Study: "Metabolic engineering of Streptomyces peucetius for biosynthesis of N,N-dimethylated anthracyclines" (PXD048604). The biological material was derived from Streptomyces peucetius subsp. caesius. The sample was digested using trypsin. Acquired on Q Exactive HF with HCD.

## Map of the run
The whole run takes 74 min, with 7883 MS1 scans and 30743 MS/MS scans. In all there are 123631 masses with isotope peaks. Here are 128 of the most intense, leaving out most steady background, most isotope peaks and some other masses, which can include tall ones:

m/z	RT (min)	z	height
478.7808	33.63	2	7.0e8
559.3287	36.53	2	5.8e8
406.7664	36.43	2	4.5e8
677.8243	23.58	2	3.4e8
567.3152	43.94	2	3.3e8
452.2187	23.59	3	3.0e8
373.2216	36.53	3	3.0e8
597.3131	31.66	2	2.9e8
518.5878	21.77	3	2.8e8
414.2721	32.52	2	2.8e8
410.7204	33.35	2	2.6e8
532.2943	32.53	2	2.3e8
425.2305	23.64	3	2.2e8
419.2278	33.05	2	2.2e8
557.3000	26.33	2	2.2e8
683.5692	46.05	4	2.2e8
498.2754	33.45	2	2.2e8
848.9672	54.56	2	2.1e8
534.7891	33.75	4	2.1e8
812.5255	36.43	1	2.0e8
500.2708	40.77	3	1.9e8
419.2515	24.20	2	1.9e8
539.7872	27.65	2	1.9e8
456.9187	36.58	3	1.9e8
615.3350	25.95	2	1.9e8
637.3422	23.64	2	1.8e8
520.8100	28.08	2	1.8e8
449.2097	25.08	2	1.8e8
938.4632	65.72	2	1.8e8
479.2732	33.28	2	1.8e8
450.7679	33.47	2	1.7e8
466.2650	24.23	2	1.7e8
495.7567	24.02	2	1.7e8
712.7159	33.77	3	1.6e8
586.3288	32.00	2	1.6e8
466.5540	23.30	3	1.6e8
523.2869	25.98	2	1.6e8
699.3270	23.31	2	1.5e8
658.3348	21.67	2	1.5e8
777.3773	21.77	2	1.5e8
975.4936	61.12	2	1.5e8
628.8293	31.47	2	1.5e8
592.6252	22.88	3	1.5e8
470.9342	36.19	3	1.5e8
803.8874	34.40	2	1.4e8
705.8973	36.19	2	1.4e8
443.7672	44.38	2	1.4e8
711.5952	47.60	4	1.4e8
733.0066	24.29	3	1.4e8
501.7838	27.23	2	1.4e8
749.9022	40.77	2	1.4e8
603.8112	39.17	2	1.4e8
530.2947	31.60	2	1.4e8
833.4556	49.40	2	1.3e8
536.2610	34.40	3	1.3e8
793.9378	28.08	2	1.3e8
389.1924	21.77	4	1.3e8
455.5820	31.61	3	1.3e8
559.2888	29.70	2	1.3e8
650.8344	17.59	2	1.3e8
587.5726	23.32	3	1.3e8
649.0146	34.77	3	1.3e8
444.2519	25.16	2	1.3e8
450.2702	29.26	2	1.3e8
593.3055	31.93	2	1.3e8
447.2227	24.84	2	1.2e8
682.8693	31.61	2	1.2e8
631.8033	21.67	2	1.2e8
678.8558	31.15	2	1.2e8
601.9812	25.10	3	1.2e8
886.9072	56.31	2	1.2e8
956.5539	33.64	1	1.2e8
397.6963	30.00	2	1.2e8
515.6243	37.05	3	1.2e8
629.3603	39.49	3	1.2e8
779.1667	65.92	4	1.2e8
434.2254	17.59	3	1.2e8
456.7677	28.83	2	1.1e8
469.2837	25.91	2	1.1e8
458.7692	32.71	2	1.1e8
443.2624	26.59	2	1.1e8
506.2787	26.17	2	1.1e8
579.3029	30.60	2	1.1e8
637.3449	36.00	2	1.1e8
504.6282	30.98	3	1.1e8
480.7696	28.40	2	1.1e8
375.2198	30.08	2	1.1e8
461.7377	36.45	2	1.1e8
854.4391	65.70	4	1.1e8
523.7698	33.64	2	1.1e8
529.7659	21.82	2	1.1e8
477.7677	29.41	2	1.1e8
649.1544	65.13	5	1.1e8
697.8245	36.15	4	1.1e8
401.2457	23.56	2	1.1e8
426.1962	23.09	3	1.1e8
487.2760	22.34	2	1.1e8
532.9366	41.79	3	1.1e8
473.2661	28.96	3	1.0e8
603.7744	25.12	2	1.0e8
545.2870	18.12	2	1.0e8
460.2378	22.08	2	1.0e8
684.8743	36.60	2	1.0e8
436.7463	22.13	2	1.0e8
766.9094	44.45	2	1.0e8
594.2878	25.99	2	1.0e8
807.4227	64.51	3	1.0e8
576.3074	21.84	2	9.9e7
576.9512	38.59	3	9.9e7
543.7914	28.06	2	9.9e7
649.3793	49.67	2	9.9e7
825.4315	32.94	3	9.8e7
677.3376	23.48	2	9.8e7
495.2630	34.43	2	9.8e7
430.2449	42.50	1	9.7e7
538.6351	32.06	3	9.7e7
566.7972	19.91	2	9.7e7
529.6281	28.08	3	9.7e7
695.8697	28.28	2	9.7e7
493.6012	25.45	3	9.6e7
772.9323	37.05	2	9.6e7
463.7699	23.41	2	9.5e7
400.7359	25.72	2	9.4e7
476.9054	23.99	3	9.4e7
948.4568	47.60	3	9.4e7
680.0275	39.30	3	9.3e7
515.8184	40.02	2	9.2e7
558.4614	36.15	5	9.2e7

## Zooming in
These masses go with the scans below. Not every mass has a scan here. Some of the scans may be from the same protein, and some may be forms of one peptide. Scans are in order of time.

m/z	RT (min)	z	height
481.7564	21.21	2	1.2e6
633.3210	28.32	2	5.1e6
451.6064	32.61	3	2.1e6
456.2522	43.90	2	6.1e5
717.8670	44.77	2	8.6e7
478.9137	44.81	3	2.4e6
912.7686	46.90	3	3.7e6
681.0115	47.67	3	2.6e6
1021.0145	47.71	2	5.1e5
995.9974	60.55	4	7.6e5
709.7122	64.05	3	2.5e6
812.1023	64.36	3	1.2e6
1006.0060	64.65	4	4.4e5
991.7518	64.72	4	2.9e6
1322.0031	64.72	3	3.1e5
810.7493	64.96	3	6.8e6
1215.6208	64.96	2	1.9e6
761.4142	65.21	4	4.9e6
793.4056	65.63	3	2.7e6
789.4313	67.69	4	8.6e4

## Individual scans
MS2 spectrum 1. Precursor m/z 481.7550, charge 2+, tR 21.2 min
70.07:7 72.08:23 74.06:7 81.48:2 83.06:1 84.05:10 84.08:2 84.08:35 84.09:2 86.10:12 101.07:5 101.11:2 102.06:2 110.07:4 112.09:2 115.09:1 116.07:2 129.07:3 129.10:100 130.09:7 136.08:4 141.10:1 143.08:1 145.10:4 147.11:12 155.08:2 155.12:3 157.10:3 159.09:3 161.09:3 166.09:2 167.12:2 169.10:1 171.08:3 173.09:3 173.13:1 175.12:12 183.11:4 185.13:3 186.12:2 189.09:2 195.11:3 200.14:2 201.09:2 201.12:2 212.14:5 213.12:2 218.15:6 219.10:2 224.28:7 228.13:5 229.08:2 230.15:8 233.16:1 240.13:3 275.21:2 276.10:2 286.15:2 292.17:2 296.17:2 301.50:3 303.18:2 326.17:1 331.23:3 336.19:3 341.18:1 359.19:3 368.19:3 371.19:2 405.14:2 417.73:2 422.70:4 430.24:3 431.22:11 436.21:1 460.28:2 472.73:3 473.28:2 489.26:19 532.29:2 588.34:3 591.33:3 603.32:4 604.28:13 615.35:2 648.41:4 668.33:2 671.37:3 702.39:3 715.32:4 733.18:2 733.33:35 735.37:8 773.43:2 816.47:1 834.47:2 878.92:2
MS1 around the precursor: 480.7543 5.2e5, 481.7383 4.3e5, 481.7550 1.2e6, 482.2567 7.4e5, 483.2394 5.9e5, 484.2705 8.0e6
Interpreted peaks: 72.08: immonium V; 84.05: immonium E-H2O; 84.08: immonium K-NH3; 86.10: immonium L/I; 101.07: a2; 101.11: immonium K; 102.06: immonium E; 129.07: b2; 129.10: y1-H2O; 130.09: y1-NH3; 147.11: y1; 200.14: a3; 201.12: y2-NH3; 218.15: y2; 228.13: b3; 331.23: y3; 336.19: y6-CH4SO²⁺; 368.19: y6²⁺; 417.73: y7²⁺; 460.28: y4; 588.34: y5; 735.37: y6
Putative peptide: AGVM[Oxidation]QEIAK
How sure: confident, 99%
Lower-ranked matches: none

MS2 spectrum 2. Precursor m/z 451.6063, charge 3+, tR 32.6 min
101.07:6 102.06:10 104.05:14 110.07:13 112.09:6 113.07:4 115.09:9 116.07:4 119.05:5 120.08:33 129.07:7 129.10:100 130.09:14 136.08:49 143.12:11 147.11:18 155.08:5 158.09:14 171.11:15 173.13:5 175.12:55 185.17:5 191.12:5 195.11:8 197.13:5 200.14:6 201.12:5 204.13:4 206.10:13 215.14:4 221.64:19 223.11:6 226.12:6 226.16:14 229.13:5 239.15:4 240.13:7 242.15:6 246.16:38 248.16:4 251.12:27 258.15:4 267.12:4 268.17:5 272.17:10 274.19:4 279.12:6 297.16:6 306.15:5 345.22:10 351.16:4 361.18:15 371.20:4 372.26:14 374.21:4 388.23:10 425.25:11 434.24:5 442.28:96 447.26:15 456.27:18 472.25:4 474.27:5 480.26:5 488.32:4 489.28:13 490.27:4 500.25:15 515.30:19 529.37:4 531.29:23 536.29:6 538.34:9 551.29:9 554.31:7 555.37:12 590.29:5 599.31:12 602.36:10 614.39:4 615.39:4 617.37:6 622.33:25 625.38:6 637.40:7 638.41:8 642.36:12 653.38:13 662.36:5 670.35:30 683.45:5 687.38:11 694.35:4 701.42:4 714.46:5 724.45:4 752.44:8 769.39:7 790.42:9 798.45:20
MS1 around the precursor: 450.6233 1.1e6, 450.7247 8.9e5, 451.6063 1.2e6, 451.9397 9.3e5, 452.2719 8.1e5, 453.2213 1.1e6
Interpreted peaks: 102.06: immonium E; 112.09: immonium R-NH3; 120.08: b2-NH3²⁺; 158.09: y1-NH3; 175.12: y1; 221.64: y4²⁺; 239.15: b2-NH3; 268.17: int LPG; 345.22: y3; 371.20: b3; 425.25: y4-NH3; 442.28: y4; 447.26: b8-H2O²⁺; 456.27: b8²⁺; 472.25: a4; 500.25: b4; 538.34: y5-NH3; 555.37: y5; 599.31: b5; 642.36: a6; 670.35: b6; 798.45: b7
Putative peptide: VRDEVAKLPGLR
How sure: confident, 99%
Lower-ranked matches: none

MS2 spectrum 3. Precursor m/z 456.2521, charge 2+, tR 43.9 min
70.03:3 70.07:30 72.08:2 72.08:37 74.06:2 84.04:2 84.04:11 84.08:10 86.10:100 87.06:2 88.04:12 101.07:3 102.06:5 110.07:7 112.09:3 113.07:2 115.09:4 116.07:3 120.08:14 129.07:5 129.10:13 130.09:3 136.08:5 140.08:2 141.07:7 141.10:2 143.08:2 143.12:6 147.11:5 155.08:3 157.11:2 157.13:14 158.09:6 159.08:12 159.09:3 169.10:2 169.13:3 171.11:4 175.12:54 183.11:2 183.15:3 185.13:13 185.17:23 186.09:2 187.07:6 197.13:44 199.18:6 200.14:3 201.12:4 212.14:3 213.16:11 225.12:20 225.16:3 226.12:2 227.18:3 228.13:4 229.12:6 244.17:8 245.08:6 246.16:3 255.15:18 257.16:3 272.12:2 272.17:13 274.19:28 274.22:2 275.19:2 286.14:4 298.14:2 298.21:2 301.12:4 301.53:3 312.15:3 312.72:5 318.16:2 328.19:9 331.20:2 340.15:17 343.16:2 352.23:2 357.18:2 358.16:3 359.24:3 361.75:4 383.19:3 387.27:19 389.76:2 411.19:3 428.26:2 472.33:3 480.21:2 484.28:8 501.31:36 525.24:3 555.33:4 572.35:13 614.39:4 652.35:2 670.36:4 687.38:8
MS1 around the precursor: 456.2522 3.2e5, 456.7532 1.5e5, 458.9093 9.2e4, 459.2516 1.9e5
Interpreted peaks: 72.08: immonium V; 84.04: a1; 86.10: immonium L/I; 87.06: immonium N; 88.04: immonium D; 101.07: immonium Q; 112.09: immonium R-NH3; 157.11: y1-H2O; 158.09: y1-NH3; 159.08: int DA-CO; 175.12: y1; 185.17: int LV-CO; 186.09: int AN; 187.07: int DA; 197.13: a2; 200.14: int NL-CO; 201.12: int LD-CO; 213.16: int LV; 225.12: b2; 228.13: int NL; 229.12: int LD; 257.16: y2-NH3; 274.19: y2; 301.12: int DAN; 312.15: a3; 340.15: b3; 383.19: a4; 387.27: y3; 411.19: b4; 484.28: y4-NH3; 501.31: y4; 525.24: b5; 555.33: y5-NH3; 572.35: y5; 670.36: y6-NH3; 687.38: y6
Putative peptide: [Gln->pyro-Glu]-QLDANLVR
How sure: confident, 99%
Lower-ranked matches: none
Protein: Cupin domain-containing protein (OGH68_29275, A0ABY6IE49)

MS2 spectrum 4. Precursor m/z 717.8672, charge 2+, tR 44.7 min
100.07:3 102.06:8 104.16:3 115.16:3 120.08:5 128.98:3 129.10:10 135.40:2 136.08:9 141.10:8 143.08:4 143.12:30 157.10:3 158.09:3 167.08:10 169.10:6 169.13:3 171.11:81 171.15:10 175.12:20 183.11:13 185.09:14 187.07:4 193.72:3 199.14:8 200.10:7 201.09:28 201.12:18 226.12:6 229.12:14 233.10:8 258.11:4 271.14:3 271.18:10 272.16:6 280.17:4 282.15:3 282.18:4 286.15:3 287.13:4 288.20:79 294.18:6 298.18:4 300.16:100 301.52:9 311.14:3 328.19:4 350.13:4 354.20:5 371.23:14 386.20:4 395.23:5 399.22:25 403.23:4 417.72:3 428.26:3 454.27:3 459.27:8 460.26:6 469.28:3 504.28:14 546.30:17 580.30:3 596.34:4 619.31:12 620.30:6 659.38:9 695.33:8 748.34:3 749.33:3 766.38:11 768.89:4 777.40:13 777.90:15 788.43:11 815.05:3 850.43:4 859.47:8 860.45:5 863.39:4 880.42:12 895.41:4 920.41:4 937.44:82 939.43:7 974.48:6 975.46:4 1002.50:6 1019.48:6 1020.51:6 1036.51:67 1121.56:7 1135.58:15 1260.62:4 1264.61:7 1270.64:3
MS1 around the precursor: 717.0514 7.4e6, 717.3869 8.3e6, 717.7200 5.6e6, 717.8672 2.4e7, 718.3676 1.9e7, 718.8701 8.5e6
Interpreted peaks: 102.06: immonium E; 120.08: immonium F; 129.10: int VG-CO; 143.12: a2; 157.10: int VG; 158.09: y1-NH3; 171.11: b2; 171.15: int VV-CO; 175.12: y1; 199.14: int VV; 201.09: int AE; 201.12: int EV-CO; 229.12: int EV; 271.18: y2-NH3; 272.16: a3; 282.15: b3-H2O; 288.20: y2; 300.16: b3; 328.19: int EVV; 371.23: a4; 386.20: y3-NH3; 399.22: b4; 403.23: y3; 504.28: y4; 619.31: y5; 766.38: y6; 863.39: y7-NH3; 880.42: y7; 920.41: y8-NH3; 937.44: y8; 1019.48: y9-NH3; 1036.51: y9; 1135.58: y10; 1260.62: b12; 1264.61: y11
Putative peptide: VAEVVGNFDTDLR
How sure: confident, 99%
Lower-ranked matches: none
Probably co-isolated: AAGVSPLPPVTGQDAEISGVQR, 3+, precursor 717.05. Ions: 143.08: b2; 200.10: b3; 459.27: y4; 546.30: y5; 596.34: b7; 659.38: y6; 788.43: y7; 859.47: y8

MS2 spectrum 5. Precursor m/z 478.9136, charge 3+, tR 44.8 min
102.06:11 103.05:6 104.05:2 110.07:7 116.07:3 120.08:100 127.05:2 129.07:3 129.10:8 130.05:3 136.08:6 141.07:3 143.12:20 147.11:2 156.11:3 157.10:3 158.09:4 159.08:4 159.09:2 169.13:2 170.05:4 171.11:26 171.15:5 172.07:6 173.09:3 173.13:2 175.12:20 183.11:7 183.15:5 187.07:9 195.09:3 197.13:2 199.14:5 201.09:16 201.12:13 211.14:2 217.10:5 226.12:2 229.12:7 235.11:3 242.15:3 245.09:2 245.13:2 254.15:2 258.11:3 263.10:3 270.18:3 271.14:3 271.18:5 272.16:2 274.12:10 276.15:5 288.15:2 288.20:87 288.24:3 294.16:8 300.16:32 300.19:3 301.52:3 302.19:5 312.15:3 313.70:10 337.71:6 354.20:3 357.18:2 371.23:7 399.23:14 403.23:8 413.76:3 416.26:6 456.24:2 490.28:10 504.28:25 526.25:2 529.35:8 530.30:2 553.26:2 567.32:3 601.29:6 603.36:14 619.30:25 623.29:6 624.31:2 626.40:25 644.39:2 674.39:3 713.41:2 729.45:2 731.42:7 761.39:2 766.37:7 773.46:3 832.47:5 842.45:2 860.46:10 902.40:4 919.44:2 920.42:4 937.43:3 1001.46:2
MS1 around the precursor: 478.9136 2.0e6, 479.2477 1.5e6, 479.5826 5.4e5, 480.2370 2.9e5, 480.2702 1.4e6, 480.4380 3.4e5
The same neutral mass as scan 4, at another charge and at about the same time. Recurring here: scan 4's b4, y1, y2, y3, y4, y5, y6 and y8.
Interpreted peaks: 102.06: immonium E; 120.08: immonium F; 129.10: int VG-CO; 143.12: a2; 157.10: int VG; 158.09: y1-NH3; 171.11: b2; 171.15: int VV-CO; 172.07: int GN; 173.09: int AE-CO; 175.12: y1; 199.14: int VV; 201.09: int AE; 201.12: int EV-CO; 229.12: int EV; 235.11: int FD-CO; 263.10: int FD; 271.18: y2-NH3; 272.16: a3; 288.20: y2; 300.16: b3; 371.23: a4; 399.23: b4; 403.23: y3; 504.28: y4; 601.29: y5-H2O; 619.30: y5; 766.37: y6; 919.44: y8-H2O; 920.42: y8-NH3; 937.43: y8
Putative peptide: VAEVVGNFDTDLR
How sure: confident, 99%
Lower-ranked matches: none

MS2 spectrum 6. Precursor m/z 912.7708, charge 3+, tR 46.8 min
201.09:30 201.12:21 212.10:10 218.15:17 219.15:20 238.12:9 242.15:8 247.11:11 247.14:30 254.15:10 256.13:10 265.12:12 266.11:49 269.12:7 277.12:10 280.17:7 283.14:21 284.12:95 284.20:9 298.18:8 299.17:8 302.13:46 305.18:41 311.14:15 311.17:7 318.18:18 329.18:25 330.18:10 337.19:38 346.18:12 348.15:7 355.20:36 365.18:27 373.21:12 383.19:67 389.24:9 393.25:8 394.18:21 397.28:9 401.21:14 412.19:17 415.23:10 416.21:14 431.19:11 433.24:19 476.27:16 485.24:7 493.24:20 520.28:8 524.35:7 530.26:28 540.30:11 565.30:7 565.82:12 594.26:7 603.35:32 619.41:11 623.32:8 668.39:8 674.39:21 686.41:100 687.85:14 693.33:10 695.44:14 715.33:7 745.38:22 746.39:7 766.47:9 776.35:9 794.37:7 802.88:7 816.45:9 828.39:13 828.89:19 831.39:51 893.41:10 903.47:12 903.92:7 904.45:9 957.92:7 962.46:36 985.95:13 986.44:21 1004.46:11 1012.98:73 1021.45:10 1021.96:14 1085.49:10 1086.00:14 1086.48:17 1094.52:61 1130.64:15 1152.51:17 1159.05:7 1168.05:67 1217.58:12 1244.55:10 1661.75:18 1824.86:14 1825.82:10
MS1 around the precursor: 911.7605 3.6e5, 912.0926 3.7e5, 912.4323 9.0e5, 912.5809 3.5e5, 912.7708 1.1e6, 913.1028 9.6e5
Interpreted peaks: 201.09: b2; 201.12: y2-NH3; 218.15: y2; 219.15: int VF-CO; 242.15: int LQ; 247.11: int YT-H2O; 247.14: int VF; 265.12: int YT; 283.14: int FY-CO; 284.12: b3-H2O; 299.17: int GLQ; 302.13: b3; 305.18: y3; 311.14: int FY; 329.18: y7-NH3²⁺; 373.21: y8²⁺; 383.19: b4-H2O; 394.18: int FYT-H2O; 401.21: b4; 412.19: int FYT; 415.23: y4-H2O; 416.21: y4-NH3; 433.24: y4; 530.26: b5-H2O; 565.82: y12²⁺; 603.35: y6; 623.32: y13²⁺; 674.39: y7; 687.85: y14²⁺; 693.33: b6-H2O; 745.38: y15²⁺; 794.37: b7-H2O; 802.88: y16²⁺; 816.45: y9; 831.39: y17²⁺; 903.92: y18-H2O²⁺; 962.46: y19²⁺; 1004.46: y20-NH3²⁺; 1012.98: y20²⁺; 1085.49: y21-H2O²⁺; 1086.00: y21-NH3²⁺; 1086.48: b21-H2O²⁺; 1094.52: y21²⁺; 1130.64: y12; 1159.05: y22-H2O²⁺; 1168.05: y22²⁺; 1217.58: y23²⁺; 1661.75: y17; 1824.86: y18
Putative peptide: EATVFYTVYGDDEDRASAAAGLQSAK as its M+1 isotope
How sure: confident, 99%
Lower-ranked matches: none

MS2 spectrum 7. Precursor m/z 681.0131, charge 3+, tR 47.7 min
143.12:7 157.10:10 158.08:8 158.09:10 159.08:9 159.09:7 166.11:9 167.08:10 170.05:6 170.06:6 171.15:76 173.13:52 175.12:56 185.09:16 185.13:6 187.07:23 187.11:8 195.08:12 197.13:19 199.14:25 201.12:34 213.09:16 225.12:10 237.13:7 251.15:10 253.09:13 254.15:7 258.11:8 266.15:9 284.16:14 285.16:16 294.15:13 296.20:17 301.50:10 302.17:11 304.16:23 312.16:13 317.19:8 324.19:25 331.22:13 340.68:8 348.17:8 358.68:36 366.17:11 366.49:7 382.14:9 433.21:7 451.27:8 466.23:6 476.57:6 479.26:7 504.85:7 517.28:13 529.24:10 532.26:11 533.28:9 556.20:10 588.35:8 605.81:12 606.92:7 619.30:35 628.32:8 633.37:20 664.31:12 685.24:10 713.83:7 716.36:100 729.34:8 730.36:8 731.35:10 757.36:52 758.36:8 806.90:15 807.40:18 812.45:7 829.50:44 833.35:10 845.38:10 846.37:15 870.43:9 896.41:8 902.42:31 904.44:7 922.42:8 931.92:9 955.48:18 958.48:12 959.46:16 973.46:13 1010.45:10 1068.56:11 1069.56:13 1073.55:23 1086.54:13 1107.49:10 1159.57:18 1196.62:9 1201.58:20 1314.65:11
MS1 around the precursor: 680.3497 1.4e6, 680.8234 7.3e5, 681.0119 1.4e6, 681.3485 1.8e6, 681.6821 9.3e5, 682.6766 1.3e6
Interpreted peaks: 158.09: y1-NH3; 171.15: a2; 175.12: y1; 199.14: b2; 258.11: int AGE; 266.15: int PSV-H2O; 284.16: int PSV; 304.16: y2; 358.68: y6²⁺; 366.17: int HLD; 433.21: y3; 479.26: int HLDL; 529.24: int EYVH; 532.26: y4; 619.30: y5; 716.36: y6; 902.42: y8; 955.48: b8; 973.46: y9; 1068.56: b9; 1069.56: b9 isotope; 1086.54: y10; 1196.62: b11; 1201.58: y11; 1314.65: y12
Putative peptide: VVEYVHLDLAGEPSVEER
How sure: confident, 99%
Lower-ranked matches: none

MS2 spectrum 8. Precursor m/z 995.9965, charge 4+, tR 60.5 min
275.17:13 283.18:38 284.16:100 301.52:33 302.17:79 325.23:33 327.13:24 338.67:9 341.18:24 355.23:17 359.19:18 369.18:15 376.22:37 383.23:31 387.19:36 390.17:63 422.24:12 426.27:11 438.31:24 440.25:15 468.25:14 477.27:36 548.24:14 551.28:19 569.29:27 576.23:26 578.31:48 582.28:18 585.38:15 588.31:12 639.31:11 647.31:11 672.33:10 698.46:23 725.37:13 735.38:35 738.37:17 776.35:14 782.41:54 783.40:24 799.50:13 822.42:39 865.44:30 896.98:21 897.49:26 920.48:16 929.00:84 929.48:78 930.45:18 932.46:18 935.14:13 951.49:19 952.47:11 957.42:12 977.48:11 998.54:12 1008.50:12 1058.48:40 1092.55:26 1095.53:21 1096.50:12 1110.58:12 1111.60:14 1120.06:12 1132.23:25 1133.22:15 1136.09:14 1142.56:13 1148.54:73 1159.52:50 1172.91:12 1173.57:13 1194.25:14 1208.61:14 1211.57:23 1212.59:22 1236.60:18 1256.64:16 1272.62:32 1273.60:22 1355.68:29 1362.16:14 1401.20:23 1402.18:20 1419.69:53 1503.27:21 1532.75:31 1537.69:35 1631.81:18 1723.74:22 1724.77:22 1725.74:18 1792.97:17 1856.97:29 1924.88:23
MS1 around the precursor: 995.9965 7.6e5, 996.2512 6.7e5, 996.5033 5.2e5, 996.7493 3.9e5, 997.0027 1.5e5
Interpreted peaks: 275.17: y2; 283.18: int PGK; 284.16: b3-H2O; 302.17: b3; 325.23: int PKV; 341.18: int DPK; 359.19: y3-NH3; 376.22: y3; 383.23: b4-H2O; 387.19: int TVGE; 390.17: int EPY; 438.31: int PKVI; 440.25: b5-H2O; 477.27: y4; 569.29: b6-H2O; 578.31: y5; 585.38: int PKVIF; 698.46: int PKVIFL; 725.37: y6; 738.37: b14-NH3²⁺; 782.41: y7; 865.44: y8-CH4SO; 920.48: y16-NH3²⁺; 929.00: y16²⁺; 1058.48: y9; 1092.55: y19²⁺; 1095.53: y10-CH4SO; 1132.23: y30³⁺; 1159.52: y10; 1194.25: y32³⁺; 1236.60: y22-NH3²⁺; 1272.62: y11; 1355.68: y12-CH4SO; 1362.16: y24²⁺; 1419.69: y12; 1503.27: y27²⁺; 1532.75: y13; 1631.81: y14; 1792.97: y16-CH4SO; 1856.97: y16
Putative peptide: TVTVGEPYEPGKFSAFSPN[Deamidated]DPKVIFLTEM[Oxidation]GFTTTQK
How sure: probable, 90%
Lower-ranked matches: none

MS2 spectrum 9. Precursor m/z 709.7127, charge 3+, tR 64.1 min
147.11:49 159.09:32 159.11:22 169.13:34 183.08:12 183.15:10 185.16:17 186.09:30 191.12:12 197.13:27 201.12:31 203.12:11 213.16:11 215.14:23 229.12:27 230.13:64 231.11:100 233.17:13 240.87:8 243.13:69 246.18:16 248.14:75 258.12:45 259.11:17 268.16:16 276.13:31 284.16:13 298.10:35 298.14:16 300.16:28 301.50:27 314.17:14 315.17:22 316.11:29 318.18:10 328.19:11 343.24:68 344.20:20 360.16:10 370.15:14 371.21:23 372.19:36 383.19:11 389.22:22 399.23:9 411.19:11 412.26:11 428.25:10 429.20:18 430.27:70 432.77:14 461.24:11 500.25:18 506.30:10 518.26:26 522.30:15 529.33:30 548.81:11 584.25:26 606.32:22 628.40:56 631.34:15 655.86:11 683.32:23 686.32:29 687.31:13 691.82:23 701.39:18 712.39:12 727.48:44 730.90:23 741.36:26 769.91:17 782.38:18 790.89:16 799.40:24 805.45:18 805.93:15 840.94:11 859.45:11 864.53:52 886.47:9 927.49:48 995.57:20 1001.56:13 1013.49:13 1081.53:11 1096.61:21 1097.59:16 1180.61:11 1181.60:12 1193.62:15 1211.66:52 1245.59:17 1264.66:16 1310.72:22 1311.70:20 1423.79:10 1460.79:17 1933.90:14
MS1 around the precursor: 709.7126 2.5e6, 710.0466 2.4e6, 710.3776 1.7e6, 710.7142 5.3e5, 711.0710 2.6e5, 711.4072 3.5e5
Interpreted peaks: 147.11: y1; 169.13: int PV-CO; 185.16: int LV-CO; 197.13: int PV; 201.12: int DL-CO; 213.16: int LV; 215.14: int LE-CO; 229.12: int DL; 243.13: int LE; 246.18: y2; 248.14: a2; 258.12: b2-H2O; 259.11: b2-NH3; 276.13: b2; 284.16: int VSP; 298.10: int EAD-H2O; 300.16: int ADL; 316.11: int EAD; 328.19: int DLV; 343.24: y3; 370.15: int TMH; 371.21: b3-H2O; 372.19: b3-NH3; 389.22: b3; 399.23: int ADLV; 412.26: y4-H2O; 429.20: int LEAD; 430.27: y4; 432.77: y8²⁺; 500.25: b4-H2O; 518.26: b4; 529.33: y5; 548.81: y10²⁺; 606.32: y11²⁺; 628.40: y6; 655.86: y12²⁺; 686.32: b6-H2O; 687.31: b6-NH3; 691.82: b12-H2O²⁺; 712.39: y13²⁺; 727.48: y7; 741.36: b13-H2O²⁺; 769.91: y14²⁺; 790.89: b14-H2O²⁺; 799.40: b7-H2O; 805.45: y15²⁺; 864.53: y8; 995.57: y9; 1013.49: b9-H2O; 1096.61: y10; 1193.62: y11-H2O; 1211.66: y11; 1245.59: b11-H2O; 1310.72: y12; 1423.79: y13
Putative peptide: QFLEADLVDTMHVVVSPVK
How sure: confident, 99%
Lower-ranked matches: none

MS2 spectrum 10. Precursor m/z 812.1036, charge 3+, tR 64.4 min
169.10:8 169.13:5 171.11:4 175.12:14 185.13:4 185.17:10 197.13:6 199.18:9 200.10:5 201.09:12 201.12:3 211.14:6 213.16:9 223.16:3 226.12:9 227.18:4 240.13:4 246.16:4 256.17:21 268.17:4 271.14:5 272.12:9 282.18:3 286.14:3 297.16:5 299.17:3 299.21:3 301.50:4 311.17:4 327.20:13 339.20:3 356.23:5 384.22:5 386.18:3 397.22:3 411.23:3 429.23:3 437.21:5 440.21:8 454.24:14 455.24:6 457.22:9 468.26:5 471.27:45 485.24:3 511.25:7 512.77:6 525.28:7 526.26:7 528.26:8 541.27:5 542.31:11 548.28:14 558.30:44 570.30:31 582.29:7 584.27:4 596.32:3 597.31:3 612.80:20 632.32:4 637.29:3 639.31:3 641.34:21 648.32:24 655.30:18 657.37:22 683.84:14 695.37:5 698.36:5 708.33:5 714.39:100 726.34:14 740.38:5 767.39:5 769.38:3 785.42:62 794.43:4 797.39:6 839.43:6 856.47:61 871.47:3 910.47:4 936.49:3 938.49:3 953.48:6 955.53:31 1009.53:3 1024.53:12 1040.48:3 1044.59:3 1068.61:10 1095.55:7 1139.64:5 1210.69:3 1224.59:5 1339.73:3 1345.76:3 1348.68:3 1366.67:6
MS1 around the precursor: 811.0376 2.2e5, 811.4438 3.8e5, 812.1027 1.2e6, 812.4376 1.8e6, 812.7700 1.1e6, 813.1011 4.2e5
Interpreted peaks: 169.10: int PA; 171.11: int VA; 175.12: y1; 185.13: int AL; 185.17: int LV-CO; 200.10: int QA; 201.09: int AE; 213.16: int LV; 226.12: int PQ; 240.13: int PAA; 246.16: y2; 256.17: b3; 271.14: y5-NH3²⁺; 272.12: int AAE; 297.16: int PQA; 299.17: int VAAG; 299.21: a4; 311.17: int PAAA; 327.20: b4; 356.23: a5; 384.22: b5; 386.18: int AGWA; 440.21: int PAAAE; 454.24: y4-NH3; 471.27: y4; 511.25: int PAAAEA; 541.27: y5-NH3; 542.31: a6; 558.30: y5; 570.30: b6; 641.34: b7; 657.37: y6; 698.36: b8; 714.39: y7; 767.39: b9-H2O; 785.42: y8; 839.43: y9-NH3; 856.47: y9; 953.48: b11; 955.53: y10; 1024.53: b12; 1068.61: y11; 1095.55: b13; 1139.64: y12; 1210.69: y13; 1224.59: b14; 1339.73: y14; 1348.68: b16-H2O; 1366.67: b16
Putative peptide: AALAGWAGSPAAAEAALVAAGVSPQAR
How sure: confident, 99%
Lower-ranked matches: none
Protein: Ribosomal RNA small subunit methyltransferase A (rsmA, A0ABY6I9E8)

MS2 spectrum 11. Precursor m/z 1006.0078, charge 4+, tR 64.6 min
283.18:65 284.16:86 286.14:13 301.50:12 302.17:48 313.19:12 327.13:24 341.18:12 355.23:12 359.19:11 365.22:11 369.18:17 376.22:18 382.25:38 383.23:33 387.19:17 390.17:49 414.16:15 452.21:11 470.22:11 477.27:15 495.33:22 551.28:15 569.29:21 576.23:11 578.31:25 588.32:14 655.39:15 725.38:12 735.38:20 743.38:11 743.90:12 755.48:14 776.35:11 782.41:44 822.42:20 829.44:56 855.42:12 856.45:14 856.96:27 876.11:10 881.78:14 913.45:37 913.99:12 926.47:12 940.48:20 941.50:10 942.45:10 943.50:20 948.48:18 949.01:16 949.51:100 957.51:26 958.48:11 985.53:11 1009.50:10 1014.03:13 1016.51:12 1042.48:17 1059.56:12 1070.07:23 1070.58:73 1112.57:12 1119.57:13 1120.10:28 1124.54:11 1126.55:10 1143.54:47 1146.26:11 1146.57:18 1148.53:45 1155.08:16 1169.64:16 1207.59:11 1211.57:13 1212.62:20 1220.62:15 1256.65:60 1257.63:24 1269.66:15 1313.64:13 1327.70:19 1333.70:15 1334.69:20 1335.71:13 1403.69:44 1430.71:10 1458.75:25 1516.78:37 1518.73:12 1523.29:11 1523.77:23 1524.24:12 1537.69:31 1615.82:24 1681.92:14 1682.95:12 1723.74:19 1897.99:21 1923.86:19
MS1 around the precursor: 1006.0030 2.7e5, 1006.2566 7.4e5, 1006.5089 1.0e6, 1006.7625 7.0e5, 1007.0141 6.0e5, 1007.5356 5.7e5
Interpreted peaks: 283.18: int PGK; 284.16: b3-H2O; 286.14: int VGE; 302.17: b3; 327.13: int PND; 359.19: y3-NH3; 376.22: y3; 382.25: int PK[Carbamidomethyl]V; 383.23: b4-H2O; 387.19: int TVGE; 390.17: int EPY; 414.16: int SPND; 477.27: y4; 495.33: int PK[Carbamidomethyl]VI; 569.29: b6-H2O; 578.31: y5; 588.32: int PGKFSA; 725.38: y6; 755.48: int PK[Carbamidomethyl]VIFL; 782.41: y7; 913.45: y8; 949.51: y16²⁺; 1042.48: y9; 1112.57: y19²⁺; 1143.54: y10; 1207.59: y32³⁺; 1220.62: y21-H2O²⁺; 1403.69: y12; 1430.71: b26-H2O²⁺; 1516.78: y13; 1523.29: y27²⁺; 1615.82: y14; 1897.99: y16
Putative peptide: TVTVGEPYEPGKFSAFSPNDPK[Carbamidomethyl]VIFLTEMGFTTTQK
How sure: possible, 40%
Lower-ranked matches: anything else (possible, 60%)

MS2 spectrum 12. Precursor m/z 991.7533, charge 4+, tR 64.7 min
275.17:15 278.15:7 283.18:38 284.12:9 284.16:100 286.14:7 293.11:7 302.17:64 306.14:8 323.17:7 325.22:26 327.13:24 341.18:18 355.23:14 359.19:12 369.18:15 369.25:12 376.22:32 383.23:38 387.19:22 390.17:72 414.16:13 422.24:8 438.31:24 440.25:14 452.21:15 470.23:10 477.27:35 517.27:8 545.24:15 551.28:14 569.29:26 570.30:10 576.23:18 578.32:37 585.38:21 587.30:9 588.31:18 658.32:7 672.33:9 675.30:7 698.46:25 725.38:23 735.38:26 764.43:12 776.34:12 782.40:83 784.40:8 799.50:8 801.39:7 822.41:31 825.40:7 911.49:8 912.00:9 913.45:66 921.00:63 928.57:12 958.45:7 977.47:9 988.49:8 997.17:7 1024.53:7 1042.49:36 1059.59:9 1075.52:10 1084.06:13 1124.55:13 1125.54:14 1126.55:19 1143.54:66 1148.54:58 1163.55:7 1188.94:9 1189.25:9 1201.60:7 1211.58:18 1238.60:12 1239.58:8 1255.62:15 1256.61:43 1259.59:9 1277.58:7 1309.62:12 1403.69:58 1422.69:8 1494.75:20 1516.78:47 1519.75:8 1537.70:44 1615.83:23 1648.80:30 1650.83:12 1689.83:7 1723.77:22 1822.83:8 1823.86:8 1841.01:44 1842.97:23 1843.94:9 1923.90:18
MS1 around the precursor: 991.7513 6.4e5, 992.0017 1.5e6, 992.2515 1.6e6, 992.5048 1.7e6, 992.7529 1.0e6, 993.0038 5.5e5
Compared with scan 8, the neutral mass is about 16.97 Da lighter. Recurring here: scan 8's b3, y2, y3, y4, y5, y6 and y7. Shifted by that mass, divided by the ion's charge: that scan's y19²⁺ to 1084.06, y27²⁺ to 1494.75, y30³⁺ to 1126.55.
Interpreted peaks: 275.17: y2; 283.18: int PGK; 284.12: int GEP; 284.16: b3-H2O; 286.14: int VGE; 293.11: int YE; 302.17: b3; 306.14: int FSA; 325.22: int PKV; 327.13: int PND; 341.18: int DPK; 359.19: y3-NH3; 376.22: y3; 383.23: b4-H2O; 387.19: int TVGE; 390.17: int EPY; 414.16: int SPND; 438.31: int PKVI; 440.25: b5-H2O; 477.27: y4; 517.27: int PGKFS; 569.29: b6-H2O; 578.32: y5; 585.38: int PKVIF; 587.30: b6; 588.31: int PGKFSA; 672.33: int PYEPGK; 698.46: int PKVIFL; 725.38: y6; 782.40: y7; 912.00: y16-H2O²⁺; 913.45: y8; 921.00: y16²⁺; 958.45: b9-H2O; 1042.49: y9; 1084.06: y19²⁺; 1126.55: y30³⁺; 1143.54: y10; 1238.60: y11-H2O; 1239.58: y11-NH3; 1256.61: y11; 1403.69: y12; 1494.75: y27²⁺; 1516.78: y13; 1615.83: y14; 1841.01: y16
Putative peptide: TVTVGEPYEPGKFSAFSPNDPKVIFLTEMGFTTTQK
How sure: confident, 99%
Lower-ranked matches: none

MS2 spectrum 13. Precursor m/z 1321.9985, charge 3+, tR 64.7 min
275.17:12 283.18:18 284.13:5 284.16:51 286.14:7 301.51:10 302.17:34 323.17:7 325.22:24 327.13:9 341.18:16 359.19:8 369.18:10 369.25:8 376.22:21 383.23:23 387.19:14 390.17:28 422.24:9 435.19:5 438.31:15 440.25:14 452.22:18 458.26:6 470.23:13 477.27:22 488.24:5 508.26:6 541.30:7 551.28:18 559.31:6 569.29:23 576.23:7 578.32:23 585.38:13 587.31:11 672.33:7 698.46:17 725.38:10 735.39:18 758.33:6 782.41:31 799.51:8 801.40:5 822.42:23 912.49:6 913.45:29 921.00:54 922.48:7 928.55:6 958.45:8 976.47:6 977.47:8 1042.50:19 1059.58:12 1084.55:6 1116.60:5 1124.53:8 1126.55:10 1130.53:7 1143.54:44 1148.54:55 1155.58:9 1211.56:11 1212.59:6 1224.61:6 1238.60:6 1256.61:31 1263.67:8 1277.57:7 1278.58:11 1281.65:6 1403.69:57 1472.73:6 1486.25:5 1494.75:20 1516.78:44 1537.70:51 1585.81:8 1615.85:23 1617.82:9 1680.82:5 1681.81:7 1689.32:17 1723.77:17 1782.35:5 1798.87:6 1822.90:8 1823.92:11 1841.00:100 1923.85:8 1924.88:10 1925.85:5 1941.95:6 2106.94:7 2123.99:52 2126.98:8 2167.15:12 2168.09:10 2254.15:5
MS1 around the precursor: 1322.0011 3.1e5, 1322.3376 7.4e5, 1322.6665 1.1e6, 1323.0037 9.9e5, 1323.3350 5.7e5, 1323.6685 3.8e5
Same neutral mass as scan 12, at another charge and at about the same time. The peaks in common include scan 12's y10, y11, y12, y13, y14, y16, y16²⁺ and y27²⁺.
Interpreted peaks: 275.17: y2; 283.18: int PGK; 284.13: int GEP; 284.16: b3-H2O; 286.14: int VGE; 302.17: b3; 325.22: int PKV; 327.13: int PND; 341.18: int DPK; 359.19: y3-NH3; 376.22: y3; 383.23: b4-H2O; 387.19: int TVGE; 390.17: int EPY; 438.31: int PKVI; 440.25: b5-H2O; 458.26: b5; 477.27: y4; 559.31: a6; 569.29: b6-H2O; 578.32: y5; 587.31: b6; 672.33: int PYEPGK; 698.46: int PKVIFL; 725.38: y6; 782.41: y7; 912.49: y16-NH3²⁺; 913.45: y8; 921.00: y16²⁺; 958.45: b9-H2O; 976.47: b9; 1042.50: y9; 1130.53: b11; 1143.54: y10; 1224.61: b23²⁺; 1238.60: y11-H2O; 1256.61: y11; 1403.69: y12; 1486.25: y27-NH3²⁺; 1494.75: y27²⁺; 1516.78: y13; 1615.85: y14; 1680.82: y30-NH3²⁺; 1689.32: y30²⁺; 1782.35: y32²⁺; 1822.90: y33-H2O²⁺; 1841.00: y16; 2106.94: b20-NH3; 2123.99: b20; 2254.15: y20
Putative peptide: TVTVGEPYEPGKFSAFSPNDPKVIFLTEMGFTTTQK
How sure: confident, 99%
Lower-ranked matches: none

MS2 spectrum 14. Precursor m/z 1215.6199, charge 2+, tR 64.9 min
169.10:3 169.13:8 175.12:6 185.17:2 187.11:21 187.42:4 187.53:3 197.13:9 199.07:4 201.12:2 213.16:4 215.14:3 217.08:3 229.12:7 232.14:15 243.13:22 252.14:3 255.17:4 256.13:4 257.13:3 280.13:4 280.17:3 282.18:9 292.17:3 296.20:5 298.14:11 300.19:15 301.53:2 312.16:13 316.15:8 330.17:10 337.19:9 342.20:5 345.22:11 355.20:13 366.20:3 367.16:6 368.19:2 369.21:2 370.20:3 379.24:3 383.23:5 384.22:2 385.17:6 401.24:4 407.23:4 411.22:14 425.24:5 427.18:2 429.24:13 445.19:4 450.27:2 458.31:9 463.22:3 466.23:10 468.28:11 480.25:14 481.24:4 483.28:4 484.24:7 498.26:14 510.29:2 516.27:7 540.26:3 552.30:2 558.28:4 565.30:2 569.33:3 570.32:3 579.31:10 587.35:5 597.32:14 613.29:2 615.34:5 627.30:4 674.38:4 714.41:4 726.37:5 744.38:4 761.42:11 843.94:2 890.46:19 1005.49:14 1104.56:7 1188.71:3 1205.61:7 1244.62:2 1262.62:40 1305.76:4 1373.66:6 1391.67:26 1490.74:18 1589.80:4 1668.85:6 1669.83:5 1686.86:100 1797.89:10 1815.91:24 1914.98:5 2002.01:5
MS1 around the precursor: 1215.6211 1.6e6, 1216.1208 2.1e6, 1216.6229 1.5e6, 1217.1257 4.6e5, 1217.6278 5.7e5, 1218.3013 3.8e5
Interpreted peaks: 169.10: b2-H2O; 169.13: int PV-CO; 175.12: y1; 185.17: int VL-CO; 187.11: b2; 197.13: int PV; 199.07: int ES-H2O; 201.12: int TV; 213.16: int VL; 215.14: int LE-CO; 217.08: int ES; 229.12: int VE; 232.14: y2; 243.13: int LE; 282.18: b3-H2O; 296.20: int PVV; 298.14: int ESV-H2O; 300.19: b3; 312.16: int LES-H2O; 316.15: int ESV; 330.17: int LES; 342.20: int VLE; 345.22: y3; 401.24: a4; 411.22: b4-H2O; 425.24: int VEPV; 429.24: b4; 445.19: int ESVE; 458.31: y4; 498.26: b5-H2O; 516.27: b5; 570.32: y5-NH3; 587.35: y5; 597.32: b6-H2O; 615.34: b6; 674.38: y6; 726.37: b7-H2O; 744.38: b7; 761.42: y7; 843.94: y16²⁺; 890.46: y8; 1005.49: y9; 1104.56: y10; 1205.61: y11; 1244.62: y12-H2O; 1262.62: y12; 1373.66: y13-H2O; 1391.67: y13; 1490.74: y14; 1589.80: y15; 1668.85: y16-H2O; 1669.83: b16; 1686.86: y16; 1797.89: y17-H2O; 1815.91: y17; 1914.98: y18; 2002.01: y19
Putative peptide: SVLESVEPVVEGTVDESSEIIGR
How sure: confident, 99%
Lower-ranked matches: none

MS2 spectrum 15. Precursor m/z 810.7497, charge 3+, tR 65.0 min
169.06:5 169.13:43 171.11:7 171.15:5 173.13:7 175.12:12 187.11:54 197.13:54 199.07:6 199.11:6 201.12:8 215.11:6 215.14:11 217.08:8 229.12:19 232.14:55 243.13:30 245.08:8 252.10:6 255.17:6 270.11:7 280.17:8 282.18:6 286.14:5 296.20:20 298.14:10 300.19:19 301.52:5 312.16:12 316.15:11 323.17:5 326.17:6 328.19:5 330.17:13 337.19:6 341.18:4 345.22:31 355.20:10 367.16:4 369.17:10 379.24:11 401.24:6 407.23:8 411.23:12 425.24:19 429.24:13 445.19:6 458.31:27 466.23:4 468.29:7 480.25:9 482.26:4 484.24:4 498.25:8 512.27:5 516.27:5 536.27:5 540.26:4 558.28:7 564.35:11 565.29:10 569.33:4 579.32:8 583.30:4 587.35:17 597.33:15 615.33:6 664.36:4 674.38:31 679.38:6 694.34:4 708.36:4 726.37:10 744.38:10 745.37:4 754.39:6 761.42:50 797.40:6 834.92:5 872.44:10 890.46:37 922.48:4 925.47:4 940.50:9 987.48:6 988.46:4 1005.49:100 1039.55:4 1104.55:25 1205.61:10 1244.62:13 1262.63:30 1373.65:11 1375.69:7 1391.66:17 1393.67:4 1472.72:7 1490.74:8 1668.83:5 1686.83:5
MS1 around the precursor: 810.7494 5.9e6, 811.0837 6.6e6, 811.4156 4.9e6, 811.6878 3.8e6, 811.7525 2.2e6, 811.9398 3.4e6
Same neutral mass as scan 14, at another charge and at about the same time. The peaks in common include that scan's y7, y8, y9, y10, y11, y12, y13 and y14.
Interpreted peaks: 169.13: int PV-CO; 171.11: int IG; 173.13: int TV-CO; 175.12: y1; 187.11: b2; 197.13: int PV; 199.07: int ES-H2O; 201.12: int TV; 215.11: y2-NH3; 215.14: int LE-CO; 217.08: int ES; 229.12: int VE; 232.14: y2; 243.13: int LE; 245.08: int DE; 282.18: b3-H2O; 286.14: int VEG; 296.20: int PVV; 298.14: int ESV-H2O; 300.19: b3; 312.16: int LES-H2O; 316.15: int ESV; 326.17: int VEP; 330.17: int LES; 345.22: y3; 401.24: a4; 411.23: b4-H2O; 425.24: int VEPV; 429.24: b4; 445.19: int ESVE; 458.31: y4; 498.25: b5-H2O; 516.27: b5; 587.35: y5; 597.33: b6-H2O; 674.38: y6; 726.37: b7-H2O; 744.38: b7; 761.42: y7; 834.92: y16-H2O²⁺; 872.44: y8-H2O; 890.46: y8; 940.50: b9; 987.48: y9-H2O; 988.46: y9-NH3; 1005.49: y9; 1104.55: y10; 1205.61: y11; 1244.62: y12-H2O; 1262.63: y12; 1373.65: y13-H2O; 1391.66: y13; 1472.72: y14-H2O; 1490.74: y14
Putative peptide: SVLESVEPVVEGTVDESSEIIGR
How sure: confident, 99%
Lower-ranked matches: none

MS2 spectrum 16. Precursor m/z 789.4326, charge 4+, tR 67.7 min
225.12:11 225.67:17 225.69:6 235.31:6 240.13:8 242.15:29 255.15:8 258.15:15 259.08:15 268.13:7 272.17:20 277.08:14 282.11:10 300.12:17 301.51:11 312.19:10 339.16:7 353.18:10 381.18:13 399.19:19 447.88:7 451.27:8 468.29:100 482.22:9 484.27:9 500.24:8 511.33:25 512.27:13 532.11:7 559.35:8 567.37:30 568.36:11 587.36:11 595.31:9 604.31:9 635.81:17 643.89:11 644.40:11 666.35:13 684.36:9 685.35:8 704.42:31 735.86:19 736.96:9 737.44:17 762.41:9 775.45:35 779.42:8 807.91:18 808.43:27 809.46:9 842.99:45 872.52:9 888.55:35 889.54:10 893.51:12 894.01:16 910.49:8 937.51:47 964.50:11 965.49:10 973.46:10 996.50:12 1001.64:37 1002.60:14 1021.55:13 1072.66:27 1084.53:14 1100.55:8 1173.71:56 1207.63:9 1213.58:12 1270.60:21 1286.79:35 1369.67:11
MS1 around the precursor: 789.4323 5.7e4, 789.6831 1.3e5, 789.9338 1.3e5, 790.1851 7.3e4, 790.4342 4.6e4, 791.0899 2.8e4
Interpreted peaks: 225.12: b2-NH3; 240.13: int GVT-H2O; 242.15: b2; 255.15: y2-NH3; 258.15: int GVT; 259.08: int EM[Oxidation]-H2O; 272.17: y2; 277.08: int EM[Oxidation]; 282.11: int PDS-H2O; 300.12: int PDS; 399.19: int PDSV; 451.27: y4-NH3; 468.29: y4; 511.33: b4; 512.27: int PDSVI; 567.37: y5; 587.36: y11²⁺; 635.81: b11²⁺; 643.89: y12²⁺; 644.40: y12²⁺ isotope; 685.35: b12²⁺; 704.42: y6; 735.86: b13²⁺; 736.96: y14²⁺; 737.44: b6; 775.45: y7; 842.99: y16²⁺; 888.55: y8; 893.51: y17²⁺; 894.01: y17²⁺ isotope; 937.51: b8; 1001.64: y9; 1072.66: y10; 1084.53: b9; 1173.71: y11; 1213.58: b10; 1270.60: b11; 1286.79: y12; 1369.67: b12
Putative peptide: LQLRPEAEM[Oxidation]EGVTPDSVITAILAHVPVPR
How sure: confident, 99%
Lower-ranked matches: none

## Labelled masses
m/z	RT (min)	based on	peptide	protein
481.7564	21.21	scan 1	AGVM[Oxidation]QEIAK	-
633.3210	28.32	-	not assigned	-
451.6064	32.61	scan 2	VRDEVAKLPGLR	-
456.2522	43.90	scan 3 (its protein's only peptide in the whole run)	[Gln->pyro-Glu]-QLDANLVR	Cupin domain-containing protein (A0ABY6IE49) (rests on one peptide)
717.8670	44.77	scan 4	VAEVVGNFDTDLR	-
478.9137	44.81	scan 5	VAEVVGNFDTDLR	-
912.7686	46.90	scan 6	EATVFYTVYGDDEDRASAAAGLQSAK as its M+1 isotope	-
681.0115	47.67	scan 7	VVEYVHLDLAGEPSVEER	-
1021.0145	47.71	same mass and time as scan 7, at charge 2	VVEYVHLDLAGEPSVEER	-
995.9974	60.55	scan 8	TVTVGEPYEPGKFSAFSPN[Deamidated]DPKVIFLTEM[Oxidation]GFTTTQK	-
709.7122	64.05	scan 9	QFLEADLVDTMHVVVSPVK	-
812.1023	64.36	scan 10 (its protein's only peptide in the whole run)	AALAGWAGSPAAAEAALVAAGVSPQAR	rsmA (rests on one peptide)
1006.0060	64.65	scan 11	TVTVGEPYEPGKFSAFSPNDPK[Carbamidomethyl]VIFLTEMGFTTTQK (only a guess)	-
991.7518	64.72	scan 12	TVTVGEPYEPGKFSAFSPNDPKVIFLTEMGFTTTQK	-
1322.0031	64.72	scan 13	TVTVGEPYEPGKFSAFSPNDPKVIFLTEMGFTTTQK	-
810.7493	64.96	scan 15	SVLESVEPVVEGTVDESSEIIGR	-
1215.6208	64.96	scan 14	SVLESVEPVVEGTVDESSEIIGR	-
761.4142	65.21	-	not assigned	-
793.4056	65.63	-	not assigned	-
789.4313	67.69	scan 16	LQLRPEAEM[Oxidation]EGVTPDSVITAILAHVPVPR	-